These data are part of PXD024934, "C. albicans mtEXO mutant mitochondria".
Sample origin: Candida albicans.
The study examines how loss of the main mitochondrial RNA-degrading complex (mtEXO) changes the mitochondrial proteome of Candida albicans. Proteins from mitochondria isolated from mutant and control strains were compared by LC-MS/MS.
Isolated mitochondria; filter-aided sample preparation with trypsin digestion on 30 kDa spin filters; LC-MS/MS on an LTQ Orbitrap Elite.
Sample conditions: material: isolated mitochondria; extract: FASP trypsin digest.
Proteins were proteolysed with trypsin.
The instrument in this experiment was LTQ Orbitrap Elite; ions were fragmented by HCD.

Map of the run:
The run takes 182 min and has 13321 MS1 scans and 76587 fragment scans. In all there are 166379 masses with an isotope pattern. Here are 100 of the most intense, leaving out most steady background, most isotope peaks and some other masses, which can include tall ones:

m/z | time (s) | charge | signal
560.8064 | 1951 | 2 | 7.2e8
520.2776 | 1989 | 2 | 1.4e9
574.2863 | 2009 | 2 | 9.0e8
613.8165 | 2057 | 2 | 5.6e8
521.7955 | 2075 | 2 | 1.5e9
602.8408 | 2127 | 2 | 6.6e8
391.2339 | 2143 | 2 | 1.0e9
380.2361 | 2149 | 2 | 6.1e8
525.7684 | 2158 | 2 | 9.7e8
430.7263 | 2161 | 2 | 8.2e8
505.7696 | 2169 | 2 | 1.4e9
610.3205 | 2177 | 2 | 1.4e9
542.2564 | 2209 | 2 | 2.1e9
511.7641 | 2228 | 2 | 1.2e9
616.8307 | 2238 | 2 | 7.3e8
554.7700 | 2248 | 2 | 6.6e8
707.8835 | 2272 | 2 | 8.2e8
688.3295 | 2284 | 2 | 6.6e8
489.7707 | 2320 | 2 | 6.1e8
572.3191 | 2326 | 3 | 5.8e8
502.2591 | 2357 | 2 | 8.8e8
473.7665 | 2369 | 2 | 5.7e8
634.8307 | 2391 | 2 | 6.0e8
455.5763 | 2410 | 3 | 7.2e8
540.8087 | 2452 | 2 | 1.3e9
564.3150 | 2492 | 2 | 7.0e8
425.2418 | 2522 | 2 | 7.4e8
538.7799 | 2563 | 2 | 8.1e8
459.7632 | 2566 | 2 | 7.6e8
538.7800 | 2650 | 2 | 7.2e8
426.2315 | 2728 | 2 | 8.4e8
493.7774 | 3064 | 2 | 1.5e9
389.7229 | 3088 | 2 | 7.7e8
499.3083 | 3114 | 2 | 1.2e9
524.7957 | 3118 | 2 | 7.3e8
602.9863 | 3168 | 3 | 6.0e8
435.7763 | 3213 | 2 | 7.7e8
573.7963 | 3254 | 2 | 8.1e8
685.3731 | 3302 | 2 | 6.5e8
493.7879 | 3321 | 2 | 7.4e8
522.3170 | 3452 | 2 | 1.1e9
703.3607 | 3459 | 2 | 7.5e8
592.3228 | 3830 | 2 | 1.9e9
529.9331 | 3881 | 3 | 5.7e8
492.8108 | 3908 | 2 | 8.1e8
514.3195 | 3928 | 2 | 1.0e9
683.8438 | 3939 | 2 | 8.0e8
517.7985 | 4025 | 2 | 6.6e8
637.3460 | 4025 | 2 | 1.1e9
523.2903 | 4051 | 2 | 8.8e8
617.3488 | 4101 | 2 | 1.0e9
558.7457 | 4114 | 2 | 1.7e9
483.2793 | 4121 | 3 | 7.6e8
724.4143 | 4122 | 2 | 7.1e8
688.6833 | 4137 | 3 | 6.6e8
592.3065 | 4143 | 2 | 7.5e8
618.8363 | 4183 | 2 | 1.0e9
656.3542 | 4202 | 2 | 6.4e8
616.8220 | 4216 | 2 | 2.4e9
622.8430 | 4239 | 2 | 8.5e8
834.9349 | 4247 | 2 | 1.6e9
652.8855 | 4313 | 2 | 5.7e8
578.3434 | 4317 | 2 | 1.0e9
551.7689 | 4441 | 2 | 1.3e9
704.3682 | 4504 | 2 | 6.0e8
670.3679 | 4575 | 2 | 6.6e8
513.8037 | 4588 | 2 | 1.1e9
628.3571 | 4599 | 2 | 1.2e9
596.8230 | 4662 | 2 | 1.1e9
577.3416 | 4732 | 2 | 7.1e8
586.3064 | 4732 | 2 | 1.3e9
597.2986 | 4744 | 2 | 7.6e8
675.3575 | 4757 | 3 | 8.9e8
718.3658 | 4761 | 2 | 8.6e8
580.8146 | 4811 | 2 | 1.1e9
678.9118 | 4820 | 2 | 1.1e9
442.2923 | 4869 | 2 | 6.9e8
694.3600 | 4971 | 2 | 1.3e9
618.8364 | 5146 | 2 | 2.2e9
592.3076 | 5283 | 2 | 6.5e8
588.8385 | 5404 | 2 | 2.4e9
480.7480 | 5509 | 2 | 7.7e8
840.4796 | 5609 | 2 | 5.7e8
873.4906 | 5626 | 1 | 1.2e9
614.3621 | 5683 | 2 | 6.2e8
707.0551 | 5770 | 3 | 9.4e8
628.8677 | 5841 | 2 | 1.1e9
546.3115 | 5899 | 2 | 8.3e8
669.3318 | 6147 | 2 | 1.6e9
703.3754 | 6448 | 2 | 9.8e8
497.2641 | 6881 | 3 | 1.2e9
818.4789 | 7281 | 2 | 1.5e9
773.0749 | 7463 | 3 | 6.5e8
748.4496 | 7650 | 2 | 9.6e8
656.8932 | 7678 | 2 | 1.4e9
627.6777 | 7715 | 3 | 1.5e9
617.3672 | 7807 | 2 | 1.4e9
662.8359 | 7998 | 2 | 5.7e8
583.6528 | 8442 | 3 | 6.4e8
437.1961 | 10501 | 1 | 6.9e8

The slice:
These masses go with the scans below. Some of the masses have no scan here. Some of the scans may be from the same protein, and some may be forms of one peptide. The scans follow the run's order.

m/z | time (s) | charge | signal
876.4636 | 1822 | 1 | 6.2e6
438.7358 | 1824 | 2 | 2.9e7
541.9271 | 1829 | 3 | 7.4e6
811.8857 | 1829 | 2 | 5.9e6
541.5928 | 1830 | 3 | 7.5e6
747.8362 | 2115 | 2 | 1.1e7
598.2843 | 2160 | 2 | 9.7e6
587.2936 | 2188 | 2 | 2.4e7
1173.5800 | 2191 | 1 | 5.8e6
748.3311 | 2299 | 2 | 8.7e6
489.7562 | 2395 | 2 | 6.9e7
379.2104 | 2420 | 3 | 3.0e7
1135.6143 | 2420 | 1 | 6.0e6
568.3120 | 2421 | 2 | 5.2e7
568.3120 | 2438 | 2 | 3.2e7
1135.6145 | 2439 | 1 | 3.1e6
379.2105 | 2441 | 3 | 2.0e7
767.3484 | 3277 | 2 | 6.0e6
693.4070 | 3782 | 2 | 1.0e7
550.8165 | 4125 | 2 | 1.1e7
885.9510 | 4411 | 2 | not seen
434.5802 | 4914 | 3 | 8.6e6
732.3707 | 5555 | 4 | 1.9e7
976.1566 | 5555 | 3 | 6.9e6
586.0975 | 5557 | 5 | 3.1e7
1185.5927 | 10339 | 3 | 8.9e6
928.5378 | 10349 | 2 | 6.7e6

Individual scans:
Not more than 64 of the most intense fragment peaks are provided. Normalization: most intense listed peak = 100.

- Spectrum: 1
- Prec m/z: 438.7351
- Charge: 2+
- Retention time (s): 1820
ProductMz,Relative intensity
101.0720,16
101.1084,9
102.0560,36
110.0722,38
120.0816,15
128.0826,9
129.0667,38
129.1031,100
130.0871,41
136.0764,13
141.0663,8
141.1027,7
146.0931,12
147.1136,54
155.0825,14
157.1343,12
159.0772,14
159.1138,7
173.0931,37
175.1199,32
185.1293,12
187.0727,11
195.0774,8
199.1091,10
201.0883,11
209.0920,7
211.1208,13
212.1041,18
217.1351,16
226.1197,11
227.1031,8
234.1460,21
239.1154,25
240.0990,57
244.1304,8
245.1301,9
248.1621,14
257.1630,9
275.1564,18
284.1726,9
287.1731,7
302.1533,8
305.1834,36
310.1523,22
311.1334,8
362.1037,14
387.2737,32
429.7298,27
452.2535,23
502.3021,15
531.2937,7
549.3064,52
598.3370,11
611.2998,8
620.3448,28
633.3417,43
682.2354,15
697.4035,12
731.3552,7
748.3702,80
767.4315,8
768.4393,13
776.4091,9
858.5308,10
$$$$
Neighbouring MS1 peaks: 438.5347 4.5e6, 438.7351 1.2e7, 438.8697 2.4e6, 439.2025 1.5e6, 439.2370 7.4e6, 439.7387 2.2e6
Ions assigned: a1 (101.0720); imm(K) (101.1084); imm(F) (120.0816); y1-H2O (129.1031); y1-NH3 (130.0871); y1 (147.1136); b2-H2O (239.1154); b2-NH3 (240.0990); y2 (248.1621); y5++ (275.1564); y3-H2O (287.1731); internal-PFG (302.1533); y3 (305.1834); b3-H2O (310.1523); b3-NH3 (311.1334); precursor-H2O++ (429.7298); y4 (452.2535); y5-H2O (531.2937); y5 (549.3064); b6-H2O (611.2998); y6 (620.3448)
Sequences that fit:
1. QQAPFGTK, probability 99%

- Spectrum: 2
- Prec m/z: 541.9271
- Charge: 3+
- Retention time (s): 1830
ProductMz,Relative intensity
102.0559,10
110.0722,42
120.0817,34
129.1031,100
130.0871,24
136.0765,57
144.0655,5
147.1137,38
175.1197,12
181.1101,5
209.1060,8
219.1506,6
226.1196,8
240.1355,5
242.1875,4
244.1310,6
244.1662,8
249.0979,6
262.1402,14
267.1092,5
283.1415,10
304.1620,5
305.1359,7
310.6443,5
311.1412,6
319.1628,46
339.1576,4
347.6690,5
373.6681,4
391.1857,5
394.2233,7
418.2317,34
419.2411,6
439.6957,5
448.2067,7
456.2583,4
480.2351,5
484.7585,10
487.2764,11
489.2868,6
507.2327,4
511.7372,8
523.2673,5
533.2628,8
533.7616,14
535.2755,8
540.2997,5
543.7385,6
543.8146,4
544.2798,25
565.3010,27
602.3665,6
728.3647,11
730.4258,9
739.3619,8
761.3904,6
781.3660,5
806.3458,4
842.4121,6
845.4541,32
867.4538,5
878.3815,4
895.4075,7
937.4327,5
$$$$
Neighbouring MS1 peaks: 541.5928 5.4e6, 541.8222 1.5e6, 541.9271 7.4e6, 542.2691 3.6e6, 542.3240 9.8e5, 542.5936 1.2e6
Ions assigned: imm(E) (102.0559); imm(H) (110.0722); imm(F) (120.0817); y1-H2O (129.1031); y1-NH3 (130.0871); imm(Y) (136.0765); y1 (147.1137); b2-NH3 (240.1355); y2-H2O (244.1310); internal-HE-H2O (249.0979); y2 (262.1402); internal-HE (267.1092); b5-NH3++ (310.6443); internal-YF (311.1412); y3 (319.1628); b6-NH3++ (339.1576); b6++ (347.6690); b7++ (391.1857); b3 (394.2233); y4 (418.2317); b8-NH3++ (439.6957); b8++ (448.2067); b4 (523.2673); y5 (565.3010); y6 (728.3647); b7 (781.3660); y7 (842.4121); b8-NH3 (878.3815); b8 (895.4075)
Sequences that fit:
1. KQHENGSNYFVGDK at M+1, probability 99%

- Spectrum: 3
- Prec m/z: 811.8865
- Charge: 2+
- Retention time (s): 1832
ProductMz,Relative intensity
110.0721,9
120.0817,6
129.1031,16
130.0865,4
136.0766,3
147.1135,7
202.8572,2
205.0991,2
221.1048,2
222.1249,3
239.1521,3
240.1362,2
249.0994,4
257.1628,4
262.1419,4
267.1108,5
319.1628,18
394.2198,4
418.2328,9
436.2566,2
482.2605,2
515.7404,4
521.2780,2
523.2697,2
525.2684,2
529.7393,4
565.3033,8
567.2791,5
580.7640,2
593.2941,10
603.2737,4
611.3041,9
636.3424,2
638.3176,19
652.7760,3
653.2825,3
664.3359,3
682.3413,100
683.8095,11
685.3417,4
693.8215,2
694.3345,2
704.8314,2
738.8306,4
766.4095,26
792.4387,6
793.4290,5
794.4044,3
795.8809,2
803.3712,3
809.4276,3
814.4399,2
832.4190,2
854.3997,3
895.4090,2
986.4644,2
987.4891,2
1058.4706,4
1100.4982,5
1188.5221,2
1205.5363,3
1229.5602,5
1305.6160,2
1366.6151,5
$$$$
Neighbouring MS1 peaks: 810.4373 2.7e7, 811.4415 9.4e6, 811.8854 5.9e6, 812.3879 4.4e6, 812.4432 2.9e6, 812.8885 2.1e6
Ions assigned: imm(H) (110.0721); imm(F) (120.0817); y1-H2O (129.1031); y1-NH3 (130.0865); imm(Y) (136.0766); y1 (147.1135); b2-H2O (239.1521); b2-NH3 (240.1362); b2 (257.1628); y2 (262.1419); y3 (319.1628); b3 (394.2198); y4 (418.2328); b4 (523.2697); b9++ (529.7393); y5 (565.3033); b10++ (603.2737); y12++ (683.8095); b6 (694.3345); b13++ (738.8306); precursor-NH3++ (803.3712); b8 (895.4090); y9 (986.4644); b9 (1058.4706); y10 (1100.4982); b10-NH3 (1188.5221); b10 (1205.5363); y11 (1229.5602); y12 (1366.6151)
Sequences that fit:
1. KQHENGSNYFVGDK, probability 99%

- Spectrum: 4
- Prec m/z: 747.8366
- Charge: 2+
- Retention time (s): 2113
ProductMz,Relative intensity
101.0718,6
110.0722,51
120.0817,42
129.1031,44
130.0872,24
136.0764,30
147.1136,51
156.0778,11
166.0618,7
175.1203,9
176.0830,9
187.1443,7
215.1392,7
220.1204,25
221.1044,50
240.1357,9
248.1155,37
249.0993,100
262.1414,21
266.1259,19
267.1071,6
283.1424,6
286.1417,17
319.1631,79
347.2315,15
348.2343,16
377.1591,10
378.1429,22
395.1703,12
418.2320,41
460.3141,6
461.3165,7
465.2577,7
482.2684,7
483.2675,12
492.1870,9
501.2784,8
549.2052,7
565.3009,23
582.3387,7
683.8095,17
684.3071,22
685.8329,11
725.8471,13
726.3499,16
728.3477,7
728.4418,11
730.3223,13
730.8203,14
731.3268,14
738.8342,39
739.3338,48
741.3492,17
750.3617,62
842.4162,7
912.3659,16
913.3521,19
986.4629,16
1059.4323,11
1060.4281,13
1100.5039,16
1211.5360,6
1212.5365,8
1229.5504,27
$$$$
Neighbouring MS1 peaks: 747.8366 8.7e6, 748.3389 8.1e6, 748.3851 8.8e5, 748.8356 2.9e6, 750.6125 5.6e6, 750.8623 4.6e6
Relative to scan 3, the neutral mass is about 128.10 Da lighter. Shared peaks include that scan's y2, y3, y4, y5, y9, y10, y11 and y12++. Shifted by that mass: scan 3's b3 to 266.1259 (b2 here), b4 to 395.1703 (b3 here).
Ions assigned: a1 (101.0718); imm(H) (110.0722); imm(F) (120.0817); y1-H2O (129.1031); y1-NH3 (130.0872); imm(Y) (136.0764); y1 (147.1136); b2-H2O (248.1155); b2-NH3 (249.0993); y2 (262.1414); b2 (266.1259); y3 (319.1631); b3-H2O (377.1591); b3-NH3 (378.1429); b3 (395.1703); y4 (418.2320); b4-NH3 (492.1870); b5-NH3 (549.2052); y5 (565.3009); y12++ (683.8095); y12++ isotope (684.3071); precursor-H2O++ (738.8342); precursor-H2O++ isotope (739.3338); y7 (842.4162); b8-H2O (912.3659); b8-NH3 (913.3521); y9 (986.4629); b9-H2O (1059.4323); b9-H2O isotope (1060.4281); y10 (1100.5039); y11-H2O (1211.5360); y11-H2O isotope (1212.5365); y11 (1229.5504)
Sequences that fit:
1. QHENGSNYFVGDK, probability 99%

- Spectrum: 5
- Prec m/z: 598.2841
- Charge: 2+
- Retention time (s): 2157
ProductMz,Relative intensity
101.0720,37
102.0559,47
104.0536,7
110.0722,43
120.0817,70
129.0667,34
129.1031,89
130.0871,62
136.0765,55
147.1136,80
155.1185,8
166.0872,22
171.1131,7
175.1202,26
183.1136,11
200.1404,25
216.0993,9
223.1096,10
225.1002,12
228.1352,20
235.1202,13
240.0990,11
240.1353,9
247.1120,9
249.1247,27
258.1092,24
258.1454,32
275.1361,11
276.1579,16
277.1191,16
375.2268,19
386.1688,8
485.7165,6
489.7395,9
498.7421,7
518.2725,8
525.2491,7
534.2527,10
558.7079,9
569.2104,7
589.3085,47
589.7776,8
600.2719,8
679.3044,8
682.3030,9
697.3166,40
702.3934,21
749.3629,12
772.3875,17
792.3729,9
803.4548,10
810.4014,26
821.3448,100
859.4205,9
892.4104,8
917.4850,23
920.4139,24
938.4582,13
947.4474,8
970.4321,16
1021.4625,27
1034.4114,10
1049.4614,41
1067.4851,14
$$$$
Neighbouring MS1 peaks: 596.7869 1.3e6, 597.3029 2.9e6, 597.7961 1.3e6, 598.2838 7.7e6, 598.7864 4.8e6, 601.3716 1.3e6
Ions assigned: a2 (101.0720); imm(E) (102.0559); b2 (129.0667); y1-H2O (129.1031); y1-NH3 (130.0871); y1 (147.1136); internal-LG (171.1131); b3-H2O (240.0990); b3 (258.1092); y2-H2O (258.1454); y2 (276.1579); y3 (375.2268); b4 (386.1688); y10-H2O++ (525.2491); y10++ (534.2527); precursor-NH3++ (589.7776); y7-H2O (679.3044); y7 (697.3166); y8 (810.4014); b9 (821.3448); b10 (920.4139); y9 (938.4582); a11 (1021.4625); b11 (1049.4614)
Sequences that fit:
1. GAEQLGAGDVEK plus a sodium ion in place of a proton (+21.982 Da), site not determined, probability 90%

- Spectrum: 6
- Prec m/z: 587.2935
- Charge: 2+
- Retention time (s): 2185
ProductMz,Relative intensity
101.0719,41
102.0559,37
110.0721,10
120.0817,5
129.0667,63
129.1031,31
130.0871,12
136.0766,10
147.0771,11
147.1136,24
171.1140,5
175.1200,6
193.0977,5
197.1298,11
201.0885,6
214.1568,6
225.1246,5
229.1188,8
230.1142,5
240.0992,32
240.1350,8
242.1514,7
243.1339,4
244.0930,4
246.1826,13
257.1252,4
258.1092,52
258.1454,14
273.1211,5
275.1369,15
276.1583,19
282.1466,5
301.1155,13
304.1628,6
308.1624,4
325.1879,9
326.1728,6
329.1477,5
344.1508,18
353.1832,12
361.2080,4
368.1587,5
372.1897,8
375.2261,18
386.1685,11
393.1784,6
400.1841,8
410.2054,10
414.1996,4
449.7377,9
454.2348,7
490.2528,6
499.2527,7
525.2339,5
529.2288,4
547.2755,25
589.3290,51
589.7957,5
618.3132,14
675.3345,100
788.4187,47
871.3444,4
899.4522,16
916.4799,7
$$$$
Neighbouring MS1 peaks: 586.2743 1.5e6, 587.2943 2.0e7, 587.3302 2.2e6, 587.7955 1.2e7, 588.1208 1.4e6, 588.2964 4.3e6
Compared with scan 5, this peptide measures about 21.98 Da lighter. Shared peaks include that scan's b2, b3, b4, y1, y2 and y3. Shifted by that mass: scan 5's y7 to 675.3345, y8 to 788.4187, y9 to 916.4799.
Ions assigned: a2 (101.0719); imm(E) (102.0559); b2 (129.0667); y1-H2O (129.1031); y1-NH3 (130.0871); y1 (147.1136); internal-LG (171.1140); internal-AE (201.0885); internal-QL-CO (214.1568); internal-VE (229.1188); a3 (230.1142); b3-H2O (240.0992); internal-QL (242.1514); internal-AGD (244.0930); b3 (258.1092); y2-H2O (258.1454); y2 (276.1583); internal-GAGD (301.1155); internal-AEQ (329.1477); b4-H2O (368.1587); y3 (375.2261); b4 (386.1685); y9-H2O++ (449.7377); y4 (490.2528); b5 (499.2527); y5 (547.2755); y6 (618.3132); y7 (675.3345); y8 (788.4187); y9-NH3 (899.4522); y9 (916.4799)
Sequences that fit:
1. GAEQLGAGDVEK, probability 99%

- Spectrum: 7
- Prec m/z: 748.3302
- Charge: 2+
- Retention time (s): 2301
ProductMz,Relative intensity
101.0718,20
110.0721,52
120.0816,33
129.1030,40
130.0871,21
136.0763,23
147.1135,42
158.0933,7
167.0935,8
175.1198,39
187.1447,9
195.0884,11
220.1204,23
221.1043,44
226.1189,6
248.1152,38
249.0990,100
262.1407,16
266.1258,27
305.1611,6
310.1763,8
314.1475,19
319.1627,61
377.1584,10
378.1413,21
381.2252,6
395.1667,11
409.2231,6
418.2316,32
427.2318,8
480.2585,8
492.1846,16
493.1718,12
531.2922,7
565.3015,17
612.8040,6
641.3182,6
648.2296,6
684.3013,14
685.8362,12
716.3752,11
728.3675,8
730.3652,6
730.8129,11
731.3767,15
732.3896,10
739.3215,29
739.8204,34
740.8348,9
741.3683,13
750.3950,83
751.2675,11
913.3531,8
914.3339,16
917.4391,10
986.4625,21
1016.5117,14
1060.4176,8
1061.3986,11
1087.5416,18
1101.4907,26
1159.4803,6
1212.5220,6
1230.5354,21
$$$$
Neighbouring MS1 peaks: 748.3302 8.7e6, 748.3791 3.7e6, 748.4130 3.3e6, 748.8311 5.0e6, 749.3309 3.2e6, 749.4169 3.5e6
Compared with scan 4, the neutral mass is about 0.99 Da heavier. The peaks in common include that scan's b2, b3, y1, y2, y3, y4, y5 and y9. Shifted by that mass, divided by the ion's charge: scan 4's y10 to 1101.4907, y11 to 1230.5354, y12++ to 684.3013.
Ions assigned: a1 (101.0718); imm(H) (110.0721); imm(F) (120.0816); y1-H2O (129.1030); y1-NH3 (130.0871); imm(Y) (136.0763); y1 (147.1135); b2-H2O (248.1152); b2-NH3 (249.0990); y2 (262.1407); b2 (266.1258); y3 (319.1627); b3-H2O (377.1584); b3-NH3 (378.1413); b3 (395.1667); y4 (418.2316); b4-H2O (492.1846); b4-NH3 (493.1718); y5 (565.3015); y12++ (684.3013); y6 (728.3675); precursor-H2O++ (739.3215); precursor-NH3++ (739.8204); b7-NH3 (751.2675); b8-H2O (913.3531); b8-NH3 (914.3339); y9 (986.4625); b9-H2O (1060.4176); b9-NH3 (1061.3986); y10 (1101.4907); b10-H2O (1159.4803); y11-H2O (1212.5220); y11 (1230.5354)
Sequences that fit:
1. QHEN(+0.98)GSNYFVGDK, probability 99%

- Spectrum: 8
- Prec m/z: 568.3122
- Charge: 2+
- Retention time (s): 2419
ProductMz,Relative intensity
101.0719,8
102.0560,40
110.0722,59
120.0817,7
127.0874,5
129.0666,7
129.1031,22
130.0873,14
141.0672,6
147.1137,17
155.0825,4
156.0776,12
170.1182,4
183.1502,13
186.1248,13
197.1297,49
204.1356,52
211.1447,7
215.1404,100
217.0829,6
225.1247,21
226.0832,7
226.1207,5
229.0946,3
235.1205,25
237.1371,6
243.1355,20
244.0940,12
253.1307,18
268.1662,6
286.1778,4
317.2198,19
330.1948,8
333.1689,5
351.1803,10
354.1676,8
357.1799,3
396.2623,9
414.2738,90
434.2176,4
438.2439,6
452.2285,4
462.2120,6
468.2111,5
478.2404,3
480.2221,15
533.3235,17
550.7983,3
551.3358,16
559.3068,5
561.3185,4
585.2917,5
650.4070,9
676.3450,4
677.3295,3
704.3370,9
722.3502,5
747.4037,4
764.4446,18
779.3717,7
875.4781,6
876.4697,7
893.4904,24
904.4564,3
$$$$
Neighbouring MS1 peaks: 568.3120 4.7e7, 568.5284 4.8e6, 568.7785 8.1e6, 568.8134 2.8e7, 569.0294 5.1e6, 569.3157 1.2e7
Ions assigned: a1 (102.0560); imm(H) (110.0722); y1-H2O (129.1031); y1-NH3 (130.0873); y1 (147.1137); internal-PL-CO (183.1502); y2-H2O (186.1248); y2 (204.1356); internal-PL (211.1447); a2 (215.1404); b2-H2O (225.1247); internal-EN-H2O (226.0832); internal-HP (235.1205); internal-VH (237.1371); b2 (243.1355); internal-EN (244.0940); internal-PLG (268.1662); y3 (317.2198); internal-NVH (351.1803); b3-H2O (354.1676); internal-LEN (357.1799); y4-H2O (396.2623); y4 (414.2738); y8-H2O++ (438.2439); b4-H2O (468.2111); internal-ENVH (480.2221); y5 (551.3358); precursor-H2O++ (559.3068); b5 (585.2917); y6 (650.4070); b6-H2O (704.3370); b6 (722.3502); y7 (764.4446); y8-H2O (875.4781); y8-NH3 (876.4697); y8 (893.4904)
Sequences that fit:
1. ELENVHPLGK, probability 99%

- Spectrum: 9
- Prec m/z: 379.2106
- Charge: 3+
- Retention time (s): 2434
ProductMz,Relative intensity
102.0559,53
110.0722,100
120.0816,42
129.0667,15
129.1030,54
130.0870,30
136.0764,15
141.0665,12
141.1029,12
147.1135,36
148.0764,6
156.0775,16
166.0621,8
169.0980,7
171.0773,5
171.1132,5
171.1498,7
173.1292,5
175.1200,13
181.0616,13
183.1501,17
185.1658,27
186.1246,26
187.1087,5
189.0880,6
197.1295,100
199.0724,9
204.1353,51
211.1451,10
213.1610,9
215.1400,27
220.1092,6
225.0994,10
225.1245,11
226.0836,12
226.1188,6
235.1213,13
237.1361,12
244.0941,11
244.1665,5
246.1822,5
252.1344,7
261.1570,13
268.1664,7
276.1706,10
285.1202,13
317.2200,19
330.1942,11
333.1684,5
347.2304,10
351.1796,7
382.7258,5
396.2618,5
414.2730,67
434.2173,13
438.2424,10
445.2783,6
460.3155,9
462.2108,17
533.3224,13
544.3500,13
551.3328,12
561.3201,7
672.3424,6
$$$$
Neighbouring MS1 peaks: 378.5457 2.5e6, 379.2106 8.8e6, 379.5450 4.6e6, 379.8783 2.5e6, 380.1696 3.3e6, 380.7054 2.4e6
Same neutral mass as scan 8, at another charge and at about the same time. Recurring here: that scan's y1, y2, y3, y4 and y5.
Ions assigned: a1 (102.0559); imm(H) (110.0722); y1-H2O (129.1030); y1-NH3 (130.0870); y1 (147.1135); y2-H2O (186.1246); y2-NH3 (187.1087); y2 (204.1353); a2 (215.1400); b2-H2O (225.1245); internal-PLG (268.1664); y5++ (276.1706); y3 (317.2200); internal-NVH (351.1796); y7++ (382.7258); y4-H2O (396.2618); y4 (414.2730); y8-H2O++ (438.2424); y5 (551.3328)
Sequences that fit:
1. ELENVHPLGK, probability 99%

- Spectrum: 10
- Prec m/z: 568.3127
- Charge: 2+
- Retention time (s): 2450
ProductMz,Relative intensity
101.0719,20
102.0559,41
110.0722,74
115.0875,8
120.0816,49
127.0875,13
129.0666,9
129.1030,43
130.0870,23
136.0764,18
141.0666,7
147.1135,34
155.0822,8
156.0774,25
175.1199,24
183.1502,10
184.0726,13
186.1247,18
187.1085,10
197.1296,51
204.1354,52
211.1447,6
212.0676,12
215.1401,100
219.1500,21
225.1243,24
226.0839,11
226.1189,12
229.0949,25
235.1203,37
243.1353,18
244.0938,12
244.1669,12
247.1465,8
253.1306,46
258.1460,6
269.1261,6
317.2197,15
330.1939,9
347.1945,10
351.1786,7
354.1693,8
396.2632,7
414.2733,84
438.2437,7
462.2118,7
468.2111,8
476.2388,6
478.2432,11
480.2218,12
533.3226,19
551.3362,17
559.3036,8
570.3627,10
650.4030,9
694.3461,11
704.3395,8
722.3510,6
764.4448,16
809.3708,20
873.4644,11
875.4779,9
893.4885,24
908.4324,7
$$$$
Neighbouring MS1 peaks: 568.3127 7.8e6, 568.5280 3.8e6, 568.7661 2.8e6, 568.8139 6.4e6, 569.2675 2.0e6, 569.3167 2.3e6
The same neutral mass as scan 9, in a different charge state and at about the same time. The peaks in common include scan 9's y1, y2, y3, y4 and y5.
Ions assigned: a1 (102.0559); imm(H) (110.0722); y1-H2O (129.1030); y1-NH3 (130.0870); y1 (147.1135); internal-PL-CO (183.1502); y2-H2O (186.1247); y2-NH3 (187.1085); y2 (204.1354); internal-PL (211.1447); a2 (215.1401); b2-H2O (225.1243); internal-EN-H2O (226.0839); internal-HP (235.1203); b2 (243.1353); internal-EN (244.0938); y3 (317.2197); internal-NVH (351.1786); b3-H2O (354.1693); y4-H2O (396.2632); y4 (414.2733); y8-H2O++ (438.2437); b4-H2O (468.2111); internal-ENVH (480.2218); y5 (551.3362); precursor-H2O++ (559.3036); y6 (650.4030); b6-H2O (704.3395); b6 (722.3510); y7 (764.4448); y8-H2O (875.4779); y8 (893.4885)
Sequences that fit:
1. ELENVHPLGK, probability 99%

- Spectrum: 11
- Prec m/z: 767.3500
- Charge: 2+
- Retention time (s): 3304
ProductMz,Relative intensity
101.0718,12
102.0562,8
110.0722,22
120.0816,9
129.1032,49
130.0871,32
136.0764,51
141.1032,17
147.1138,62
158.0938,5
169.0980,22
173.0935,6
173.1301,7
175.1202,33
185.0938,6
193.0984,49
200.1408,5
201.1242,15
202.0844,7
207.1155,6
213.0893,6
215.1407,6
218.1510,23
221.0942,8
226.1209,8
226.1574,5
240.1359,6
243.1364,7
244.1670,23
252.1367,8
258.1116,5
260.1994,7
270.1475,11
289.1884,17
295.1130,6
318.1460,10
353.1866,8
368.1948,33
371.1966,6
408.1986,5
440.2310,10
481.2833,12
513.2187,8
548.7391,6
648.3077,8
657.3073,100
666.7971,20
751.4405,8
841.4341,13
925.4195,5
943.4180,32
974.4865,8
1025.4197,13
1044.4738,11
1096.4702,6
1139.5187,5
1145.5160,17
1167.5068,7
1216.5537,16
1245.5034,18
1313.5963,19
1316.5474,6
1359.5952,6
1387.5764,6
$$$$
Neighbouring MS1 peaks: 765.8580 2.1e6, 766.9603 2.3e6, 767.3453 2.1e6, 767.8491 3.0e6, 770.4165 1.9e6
Ions assigned: -
Sequences that fit: no reliable match

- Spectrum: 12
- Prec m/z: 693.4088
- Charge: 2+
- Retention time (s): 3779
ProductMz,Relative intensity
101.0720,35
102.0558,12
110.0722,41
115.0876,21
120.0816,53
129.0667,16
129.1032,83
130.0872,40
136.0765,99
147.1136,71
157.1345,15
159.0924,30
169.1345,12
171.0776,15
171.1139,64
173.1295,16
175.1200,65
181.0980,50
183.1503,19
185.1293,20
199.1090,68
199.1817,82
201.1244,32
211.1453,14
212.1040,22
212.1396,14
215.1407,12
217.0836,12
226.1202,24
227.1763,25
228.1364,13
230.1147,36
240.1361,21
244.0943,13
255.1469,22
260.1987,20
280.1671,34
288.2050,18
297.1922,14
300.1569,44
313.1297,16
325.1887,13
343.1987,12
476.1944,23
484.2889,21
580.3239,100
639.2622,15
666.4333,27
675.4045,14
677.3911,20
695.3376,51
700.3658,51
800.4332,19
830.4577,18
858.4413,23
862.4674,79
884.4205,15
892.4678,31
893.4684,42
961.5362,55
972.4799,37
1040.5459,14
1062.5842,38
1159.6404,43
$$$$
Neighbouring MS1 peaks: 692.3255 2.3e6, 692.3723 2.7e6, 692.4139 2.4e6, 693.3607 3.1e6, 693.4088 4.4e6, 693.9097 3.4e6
Ions assigned: imm(Q) (101.0720); y1-H2O (129.1032); y1-NH3 (130.0872); y1 (147.1136); a2 (199.1817); b2 (227.1763); y2 (260.1987); y11++ (580.3239); y6 (677.3911); y8 (862.4674); y9 (961.5362); y10 (1062.5842); y11 (1159.6404)
Sequences that fit:
1. ILPTVGQNTTTIK, probability 99%

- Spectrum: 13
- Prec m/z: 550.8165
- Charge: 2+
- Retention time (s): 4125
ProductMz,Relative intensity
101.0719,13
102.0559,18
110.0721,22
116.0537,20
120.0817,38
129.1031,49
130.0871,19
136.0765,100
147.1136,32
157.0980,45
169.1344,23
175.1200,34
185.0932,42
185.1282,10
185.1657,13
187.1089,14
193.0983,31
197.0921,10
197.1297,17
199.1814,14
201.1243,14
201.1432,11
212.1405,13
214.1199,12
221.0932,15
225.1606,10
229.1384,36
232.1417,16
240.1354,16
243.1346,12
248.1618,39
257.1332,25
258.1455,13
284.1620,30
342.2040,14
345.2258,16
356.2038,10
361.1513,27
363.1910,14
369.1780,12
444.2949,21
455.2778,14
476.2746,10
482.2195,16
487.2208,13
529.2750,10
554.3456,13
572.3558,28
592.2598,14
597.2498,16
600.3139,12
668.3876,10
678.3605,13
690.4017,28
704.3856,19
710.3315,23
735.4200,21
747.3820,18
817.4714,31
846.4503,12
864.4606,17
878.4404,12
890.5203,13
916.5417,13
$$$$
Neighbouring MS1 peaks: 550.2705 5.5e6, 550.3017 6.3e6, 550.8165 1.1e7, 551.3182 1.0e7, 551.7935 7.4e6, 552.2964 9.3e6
Ions assigned: imm(E) (102.0559); y1-H2O (129.1031); y1-NH3 (130.0871); y1 (147.1136); a2 (157.0980); b2 (185.0932); y2 (248.1618); b3 (284.1620); internal-VIE (342.2040); y3 (363.1910); y4 (476.2746); y6 (704.3856); y7 (817.4714); y8 (916.5417)
Sequences that fit:
1. SPVIEVIDTK, probability 99%

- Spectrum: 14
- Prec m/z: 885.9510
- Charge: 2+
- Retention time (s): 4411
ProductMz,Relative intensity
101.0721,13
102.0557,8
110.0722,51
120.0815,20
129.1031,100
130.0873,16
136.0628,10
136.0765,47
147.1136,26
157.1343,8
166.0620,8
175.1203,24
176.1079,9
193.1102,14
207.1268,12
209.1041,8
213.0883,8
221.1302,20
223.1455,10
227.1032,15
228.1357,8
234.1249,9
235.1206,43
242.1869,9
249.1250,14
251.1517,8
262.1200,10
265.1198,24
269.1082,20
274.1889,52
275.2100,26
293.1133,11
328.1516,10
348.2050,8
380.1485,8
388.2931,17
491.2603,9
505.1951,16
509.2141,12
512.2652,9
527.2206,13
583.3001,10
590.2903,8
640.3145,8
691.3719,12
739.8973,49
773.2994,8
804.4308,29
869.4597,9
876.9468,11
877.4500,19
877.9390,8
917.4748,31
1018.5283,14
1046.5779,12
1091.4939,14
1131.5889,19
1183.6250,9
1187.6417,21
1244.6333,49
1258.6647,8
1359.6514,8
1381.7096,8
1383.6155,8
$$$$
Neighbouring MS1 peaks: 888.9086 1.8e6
Ions assigned: imm(Q) (101.0721); a1 (102.0557); imm(H) (110.0722); y1-H2O (129.1031); y1-NH3 (130.0873); imm(Y) (136.0765); y1 (147.1136); a2 (265.1198); y2 (275.2100); b2 (293.1133); internal-PHL (348.2050); y3 (388.2931); b4-H2O (509.2141); b4 (527.2206); b5 (640.3145); y11++ (691.3719); y12++ (739.8973); precursor-H2O++ (876.9468); precursor-NH3++ (877.4500); y9 (1131.5889); y11 (1381.7096); b11 (1383.6155)
Sequences that fit:
1. EYPHLNQWAEDIKK, probability 99%

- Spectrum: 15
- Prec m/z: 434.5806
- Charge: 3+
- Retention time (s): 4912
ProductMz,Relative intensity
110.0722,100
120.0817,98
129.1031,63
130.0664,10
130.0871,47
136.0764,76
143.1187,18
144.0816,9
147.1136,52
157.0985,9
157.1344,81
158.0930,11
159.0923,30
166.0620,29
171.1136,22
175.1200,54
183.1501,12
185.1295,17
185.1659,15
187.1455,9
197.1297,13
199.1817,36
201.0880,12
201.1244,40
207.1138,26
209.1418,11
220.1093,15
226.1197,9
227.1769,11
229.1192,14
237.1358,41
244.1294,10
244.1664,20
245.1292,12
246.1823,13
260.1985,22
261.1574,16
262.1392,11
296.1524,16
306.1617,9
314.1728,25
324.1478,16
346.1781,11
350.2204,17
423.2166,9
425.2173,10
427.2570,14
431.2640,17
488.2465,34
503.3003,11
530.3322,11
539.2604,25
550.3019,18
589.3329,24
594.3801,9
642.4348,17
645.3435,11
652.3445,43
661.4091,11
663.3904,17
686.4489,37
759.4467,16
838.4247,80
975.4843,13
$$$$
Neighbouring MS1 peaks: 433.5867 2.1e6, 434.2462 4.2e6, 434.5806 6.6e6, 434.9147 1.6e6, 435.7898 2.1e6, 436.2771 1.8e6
Ions assigned: imm(H) (110.0722); imm(Y) (136.0764); y1-NH3 (158.0930); imm(W) (159.0923); y1 (175.1200); a2 (199.1817); b2 (227.1769); y2-NH3 (245.1292); internal-IVH (350.2204); internal-VHW (423.2166); y3 (425.2173); y7++ (488.2465); y4 (539.2604); y5 (652.3445); y6 (838.4247); y7 (975.4843)
Sequences that fit:
1. IIVHWLNYSR at M+1, probability 99%

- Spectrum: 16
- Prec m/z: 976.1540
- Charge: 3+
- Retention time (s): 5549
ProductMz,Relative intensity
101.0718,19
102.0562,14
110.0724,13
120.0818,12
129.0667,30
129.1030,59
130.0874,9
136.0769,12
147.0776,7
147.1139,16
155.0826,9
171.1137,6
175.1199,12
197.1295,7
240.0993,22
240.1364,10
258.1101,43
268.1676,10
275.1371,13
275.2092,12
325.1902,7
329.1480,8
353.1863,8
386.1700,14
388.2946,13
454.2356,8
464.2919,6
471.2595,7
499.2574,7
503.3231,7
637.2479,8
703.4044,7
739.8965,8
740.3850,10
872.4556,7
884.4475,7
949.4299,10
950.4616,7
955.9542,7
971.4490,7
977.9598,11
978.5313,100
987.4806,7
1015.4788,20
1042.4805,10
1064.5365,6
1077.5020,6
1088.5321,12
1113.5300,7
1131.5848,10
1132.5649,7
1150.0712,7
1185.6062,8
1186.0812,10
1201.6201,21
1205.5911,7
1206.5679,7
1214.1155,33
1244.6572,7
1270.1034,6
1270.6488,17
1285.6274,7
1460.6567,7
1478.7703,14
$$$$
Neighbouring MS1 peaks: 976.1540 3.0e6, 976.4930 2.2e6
Ions assigned: a2 (101.0718); imm(E) (102.0562); imm(H) (110.0724); b2 (129.0667); y1-H2O (129.1030); y1-NH3 (130.0874); imm(Y) (136.0769); y1 (147.1139); internal-LG (171.1137); b3-H2O (240.0993); b3 (258.1101); y2 (275.2092); internal-AEQ (329.1480); b4 (386.1700); y3 (388.2946); a5 (471.2595); b5 (499.2574); y4 (503.3231); y6 (703.4044); y12++ (739.8965); y7-NH3 (872.4556); y9 (1131.5848); y19++ (1150.0712); y20++ (1185.6062); y21-NH3++ (1205.5911); y21++ (1214.1155); y10 (1244.6572); y22++ (1270.6488); y12 (1478.7703)
Sequences that fit:
1. GAEQLGAGDVEKEYPHLNQWAEDIKK at M+1, probability 99%

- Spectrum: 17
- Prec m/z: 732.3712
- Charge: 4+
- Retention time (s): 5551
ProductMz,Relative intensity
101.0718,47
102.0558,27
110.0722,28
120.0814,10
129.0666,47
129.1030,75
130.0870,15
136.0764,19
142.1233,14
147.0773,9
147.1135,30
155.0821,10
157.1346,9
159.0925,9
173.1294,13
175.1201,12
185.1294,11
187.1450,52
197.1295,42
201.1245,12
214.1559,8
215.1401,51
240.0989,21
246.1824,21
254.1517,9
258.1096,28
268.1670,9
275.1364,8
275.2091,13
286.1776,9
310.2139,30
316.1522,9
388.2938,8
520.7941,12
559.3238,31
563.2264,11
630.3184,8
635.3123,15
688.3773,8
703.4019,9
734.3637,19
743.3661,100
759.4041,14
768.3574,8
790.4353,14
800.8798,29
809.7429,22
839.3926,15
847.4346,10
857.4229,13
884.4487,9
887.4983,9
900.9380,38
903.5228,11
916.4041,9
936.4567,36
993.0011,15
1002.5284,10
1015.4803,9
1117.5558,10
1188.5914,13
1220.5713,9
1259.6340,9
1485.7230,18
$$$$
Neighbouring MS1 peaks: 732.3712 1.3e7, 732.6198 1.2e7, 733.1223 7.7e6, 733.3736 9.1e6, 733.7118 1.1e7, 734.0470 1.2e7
Ions assigned: a2 (101.0718); imm(E) (102.0558); imm(H) (110.0722); b2 (129.0666); y1-H2O (129.1030); y1-NH3 (130.0870); imm(Y) (136.0764); y1 (147.1135); imm(W) (159.0925); b3-H2O (240.0989); b3 (258.1096); y2 (275.2091); y3 (388.2938); y6 (703.4019); y21+++ (809.7429); y22+++ (847.4346)
Sequences that fit:
1. GAEQLGAGDVEKEYPHLNQWAEDIKK at M+1, probability 85%

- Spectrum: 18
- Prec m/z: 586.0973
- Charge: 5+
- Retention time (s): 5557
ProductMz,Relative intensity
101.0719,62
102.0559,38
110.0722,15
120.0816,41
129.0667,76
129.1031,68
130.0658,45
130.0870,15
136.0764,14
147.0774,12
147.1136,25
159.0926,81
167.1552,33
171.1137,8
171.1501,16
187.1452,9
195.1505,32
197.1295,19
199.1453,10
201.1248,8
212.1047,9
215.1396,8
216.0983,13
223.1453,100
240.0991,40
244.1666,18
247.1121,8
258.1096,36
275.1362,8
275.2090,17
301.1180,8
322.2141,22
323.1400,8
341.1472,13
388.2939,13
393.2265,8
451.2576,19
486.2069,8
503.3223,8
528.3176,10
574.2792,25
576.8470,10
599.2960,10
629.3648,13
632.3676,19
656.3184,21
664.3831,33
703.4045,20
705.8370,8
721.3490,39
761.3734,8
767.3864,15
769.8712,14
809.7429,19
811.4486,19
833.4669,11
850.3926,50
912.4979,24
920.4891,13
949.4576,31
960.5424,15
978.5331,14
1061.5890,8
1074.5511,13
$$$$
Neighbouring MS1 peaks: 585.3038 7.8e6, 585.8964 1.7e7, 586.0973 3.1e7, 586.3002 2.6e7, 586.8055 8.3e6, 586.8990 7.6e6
Ions assigned: a2 (101.0719); imm(E) (102.0559); imm(H) (110.0722); b2 (129.0667); y1-H2O (129.1031); y1-NH3 (130.0870); imm(Y) (136.0764); y1 (147.1136); imm(W) (159.0926); b3-H2O (240.0991); b3 (258.1096); y2 (275.2090); internal-GAGD (301.1180); y3 (388.2939); y4 (503.3223); y5 (632.3676); y6 (703.4045); y21+++ (809.7429)
Sequences that fit:
1. GAEQLGAGDVEKEYPHLNQWAEDIKK at M+1, probability 85%

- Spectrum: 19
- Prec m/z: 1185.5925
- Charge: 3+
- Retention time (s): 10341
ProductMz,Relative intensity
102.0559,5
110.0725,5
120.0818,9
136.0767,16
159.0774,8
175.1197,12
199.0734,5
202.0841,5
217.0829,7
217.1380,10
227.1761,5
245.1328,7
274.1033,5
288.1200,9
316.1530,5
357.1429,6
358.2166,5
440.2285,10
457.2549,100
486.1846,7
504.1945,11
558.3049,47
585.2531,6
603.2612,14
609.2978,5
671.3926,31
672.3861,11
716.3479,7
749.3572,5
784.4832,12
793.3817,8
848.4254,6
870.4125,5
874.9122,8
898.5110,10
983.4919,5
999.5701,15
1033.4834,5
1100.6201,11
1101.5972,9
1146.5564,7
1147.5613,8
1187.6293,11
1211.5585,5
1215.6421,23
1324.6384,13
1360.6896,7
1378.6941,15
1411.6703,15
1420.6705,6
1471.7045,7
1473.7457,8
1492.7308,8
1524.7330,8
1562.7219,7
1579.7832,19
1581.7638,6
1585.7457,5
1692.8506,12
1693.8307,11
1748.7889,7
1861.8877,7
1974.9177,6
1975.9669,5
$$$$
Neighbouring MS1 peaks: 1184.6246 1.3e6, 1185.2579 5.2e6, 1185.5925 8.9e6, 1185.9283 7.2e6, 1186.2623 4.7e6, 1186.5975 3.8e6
Ions assigned: imm(E) (102.0559); imm(H) (110.0725); imm(F) (120.0818); imm(Y) (136.0767); b2 (159.0774); y1 (175.1197); internal-ES-H2O (199.0734); internal-SN (202.0841); internal-ES (217.0829); internal-IL (227.1761); internal-GES (274.1033); b3 (288.1200); internal-SEV (316.1530); b4-H2O (357.1429); y4-NH3 (440.2285); y4 (457.2549); b5-H2O (486.1846); b5 (504.1945); y5 (558.3049); b6-H2O (585.2531); b6 (603.2612); y6 (671.3926); b7 (716.3479); y7 (784.4832); b15++ (793.3817); b16++ (874.9122); y8 (898.5110); y9 (999.5701); y10 (1100.6201); b12 (1211.5585); y11 (1215.6421); b13 (1324.6384); y12-H2O (1360.6896); y12 (1378.6941); b14 (1471.7045); y13 (1492.7308); y14-NH3 (1562.7219); y14 (1579.7832); y28-NH3++ (1581.7638); b15 (1585.7457); y15 (1692.8506); b16 (1748.7889); b17 (1861.8877)
Sequences that fit:
1. TGESEVIAETGHIFNYILSNYDTTNILTPANR at M+1, probability 99%

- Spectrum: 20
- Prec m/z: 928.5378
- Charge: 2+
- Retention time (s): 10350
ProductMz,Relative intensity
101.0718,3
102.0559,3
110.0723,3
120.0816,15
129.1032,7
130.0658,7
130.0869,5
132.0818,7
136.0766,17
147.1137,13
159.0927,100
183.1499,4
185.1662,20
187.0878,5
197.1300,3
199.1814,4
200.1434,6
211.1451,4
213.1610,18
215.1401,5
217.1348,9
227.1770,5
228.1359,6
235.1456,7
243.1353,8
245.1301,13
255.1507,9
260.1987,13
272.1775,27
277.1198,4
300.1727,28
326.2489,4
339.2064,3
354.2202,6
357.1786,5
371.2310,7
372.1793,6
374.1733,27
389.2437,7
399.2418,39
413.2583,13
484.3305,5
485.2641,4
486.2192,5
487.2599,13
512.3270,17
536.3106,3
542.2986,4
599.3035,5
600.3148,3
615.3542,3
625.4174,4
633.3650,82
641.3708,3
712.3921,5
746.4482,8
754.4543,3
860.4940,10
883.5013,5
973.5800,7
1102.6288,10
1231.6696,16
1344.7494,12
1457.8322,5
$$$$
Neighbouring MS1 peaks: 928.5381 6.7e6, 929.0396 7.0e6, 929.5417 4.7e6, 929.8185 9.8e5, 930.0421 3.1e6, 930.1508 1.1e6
Ions assigned: imm(E) (102.0559); imm(F) (120.0816); y1-H2O (129.1032); y1-NH3 (130.0869); y1 (147.1137); imm(W) (159.0927); internal-IP-CO (183.1499); a2 (185.1662); internal-LL-CO (199.1814); internal-IP (211.1451); b2 (213.1610); internal-LE-CO (215.1401); internal-PF-CO (217.1348); internal-LL (227.1770); internal-LN (228.1359); internal-LE (243.1353); internal-PF (245.1301); y2 (260.1987); internal-IW-CO (272.1775); internal-FE (277.1198); internal-IW (300.1727); internal-ELN (357.1786); y3-H2O (371.2310); internal-LEE (372.1793); internal-PFE (374.1733); y3 (389.2437); b3 (399.2418); internal-IWL (413.2583); a4 (484.3305); internal-LLEE (485.2641); internal-EELN (486.2192); internal-IPFE (487.2599); b4 (512.3270); y4 (536.3106); internal-WLLE (542.2986); y5-H2O (615.3542); b5 (625.4174); y5 (633.3650); y6 (746.4482); b6 (754.4543); y7 (860.4940); b7 (883.5013); y8 (973.5800); y9 (1102.6288); y10 (1231.6696); y11 (1344.7494); y12 (1457.8322)
Sequences that fit:
1. VIWLLEELNIPFELK, probability 99%

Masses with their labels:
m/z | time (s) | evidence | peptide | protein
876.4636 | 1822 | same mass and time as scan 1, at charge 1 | QQAPFGTK | GTT11
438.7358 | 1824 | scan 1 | QQAPFGTK | GTT11
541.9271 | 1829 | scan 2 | KQHENGSNYFVGDK at M+1 | GTT11
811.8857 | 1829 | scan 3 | KQHENGSNYFVGDK | GTT11
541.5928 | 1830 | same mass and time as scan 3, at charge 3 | KQHENGSNYFVGDK | GTT11
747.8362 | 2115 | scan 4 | QHENGSNYFVGDK | GTT11
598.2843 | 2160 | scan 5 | GAEQLGAGDVEK with a sodium ion in place of a proton (+21.982 Da); the site is not settled | GTT11
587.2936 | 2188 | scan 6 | GAEQLGAGDVEK | GTT11
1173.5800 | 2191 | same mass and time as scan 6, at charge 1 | GAEQLGAGDVEK | GTT11
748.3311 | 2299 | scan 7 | QHEN(+0.98)GSNYFVGDK | GTT11
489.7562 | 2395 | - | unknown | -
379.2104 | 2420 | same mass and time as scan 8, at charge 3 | ELENVHPLGK | GTT11
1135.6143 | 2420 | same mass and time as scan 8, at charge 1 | ELENVHPLGK | GTT11
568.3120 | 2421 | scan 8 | ELENVHPLGK | GTT11
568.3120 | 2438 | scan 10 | ELENVHPLGK | GTT11
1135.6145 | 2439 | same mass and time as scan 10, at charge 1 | ELENVHPLGK | GTT11
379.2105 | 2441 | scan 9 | ELENVHPLGK | GTT11
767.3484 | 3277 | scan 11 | unknown | -
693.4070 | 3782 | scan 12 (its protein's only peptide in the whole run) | ILPTVGQNTTTIK | ARL3 (rests on one peptide)
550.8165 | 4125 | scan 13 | SPVIEVIDTK | GTT11
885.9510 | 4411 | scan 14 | EYPHLNQWAEDIKK | GTT11
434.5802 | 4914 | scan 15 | IIVHWLNYSR at M+1 | GTT11
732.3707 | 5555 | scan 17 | GAEQLGAGDVEKEYPHLNQWAEDIKK at M+1 | GTT11
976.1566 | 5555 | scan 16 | GAEQLGAGDVEKEYPHLNQWAEDIKK at M+1 | GTT11
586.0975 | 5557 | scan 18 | GAEQLGAGDVEKEYPHLNQWAEDIKK at M+1 | GTT11
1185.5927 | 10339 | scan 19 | TGESEVIAETGHIFNYILSNYDTTNILTPANR at M+1 | GTT11
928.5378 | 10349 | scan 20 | VIWLLEELNIPFELK | GTT11

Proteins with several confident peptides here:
- Scans 1, 2, 3, 4, 5, 6, 7, 8, 9, 10, 13, 14, 15, 16, 17, 18, 19 and 20: 11 peptides of glutathione transferase (GTT11, A0A1D8PJR2). These scans cover residues 6-15, 19-33, 46-97, 129-136, 168-181 and 203-228 of its 249 residues.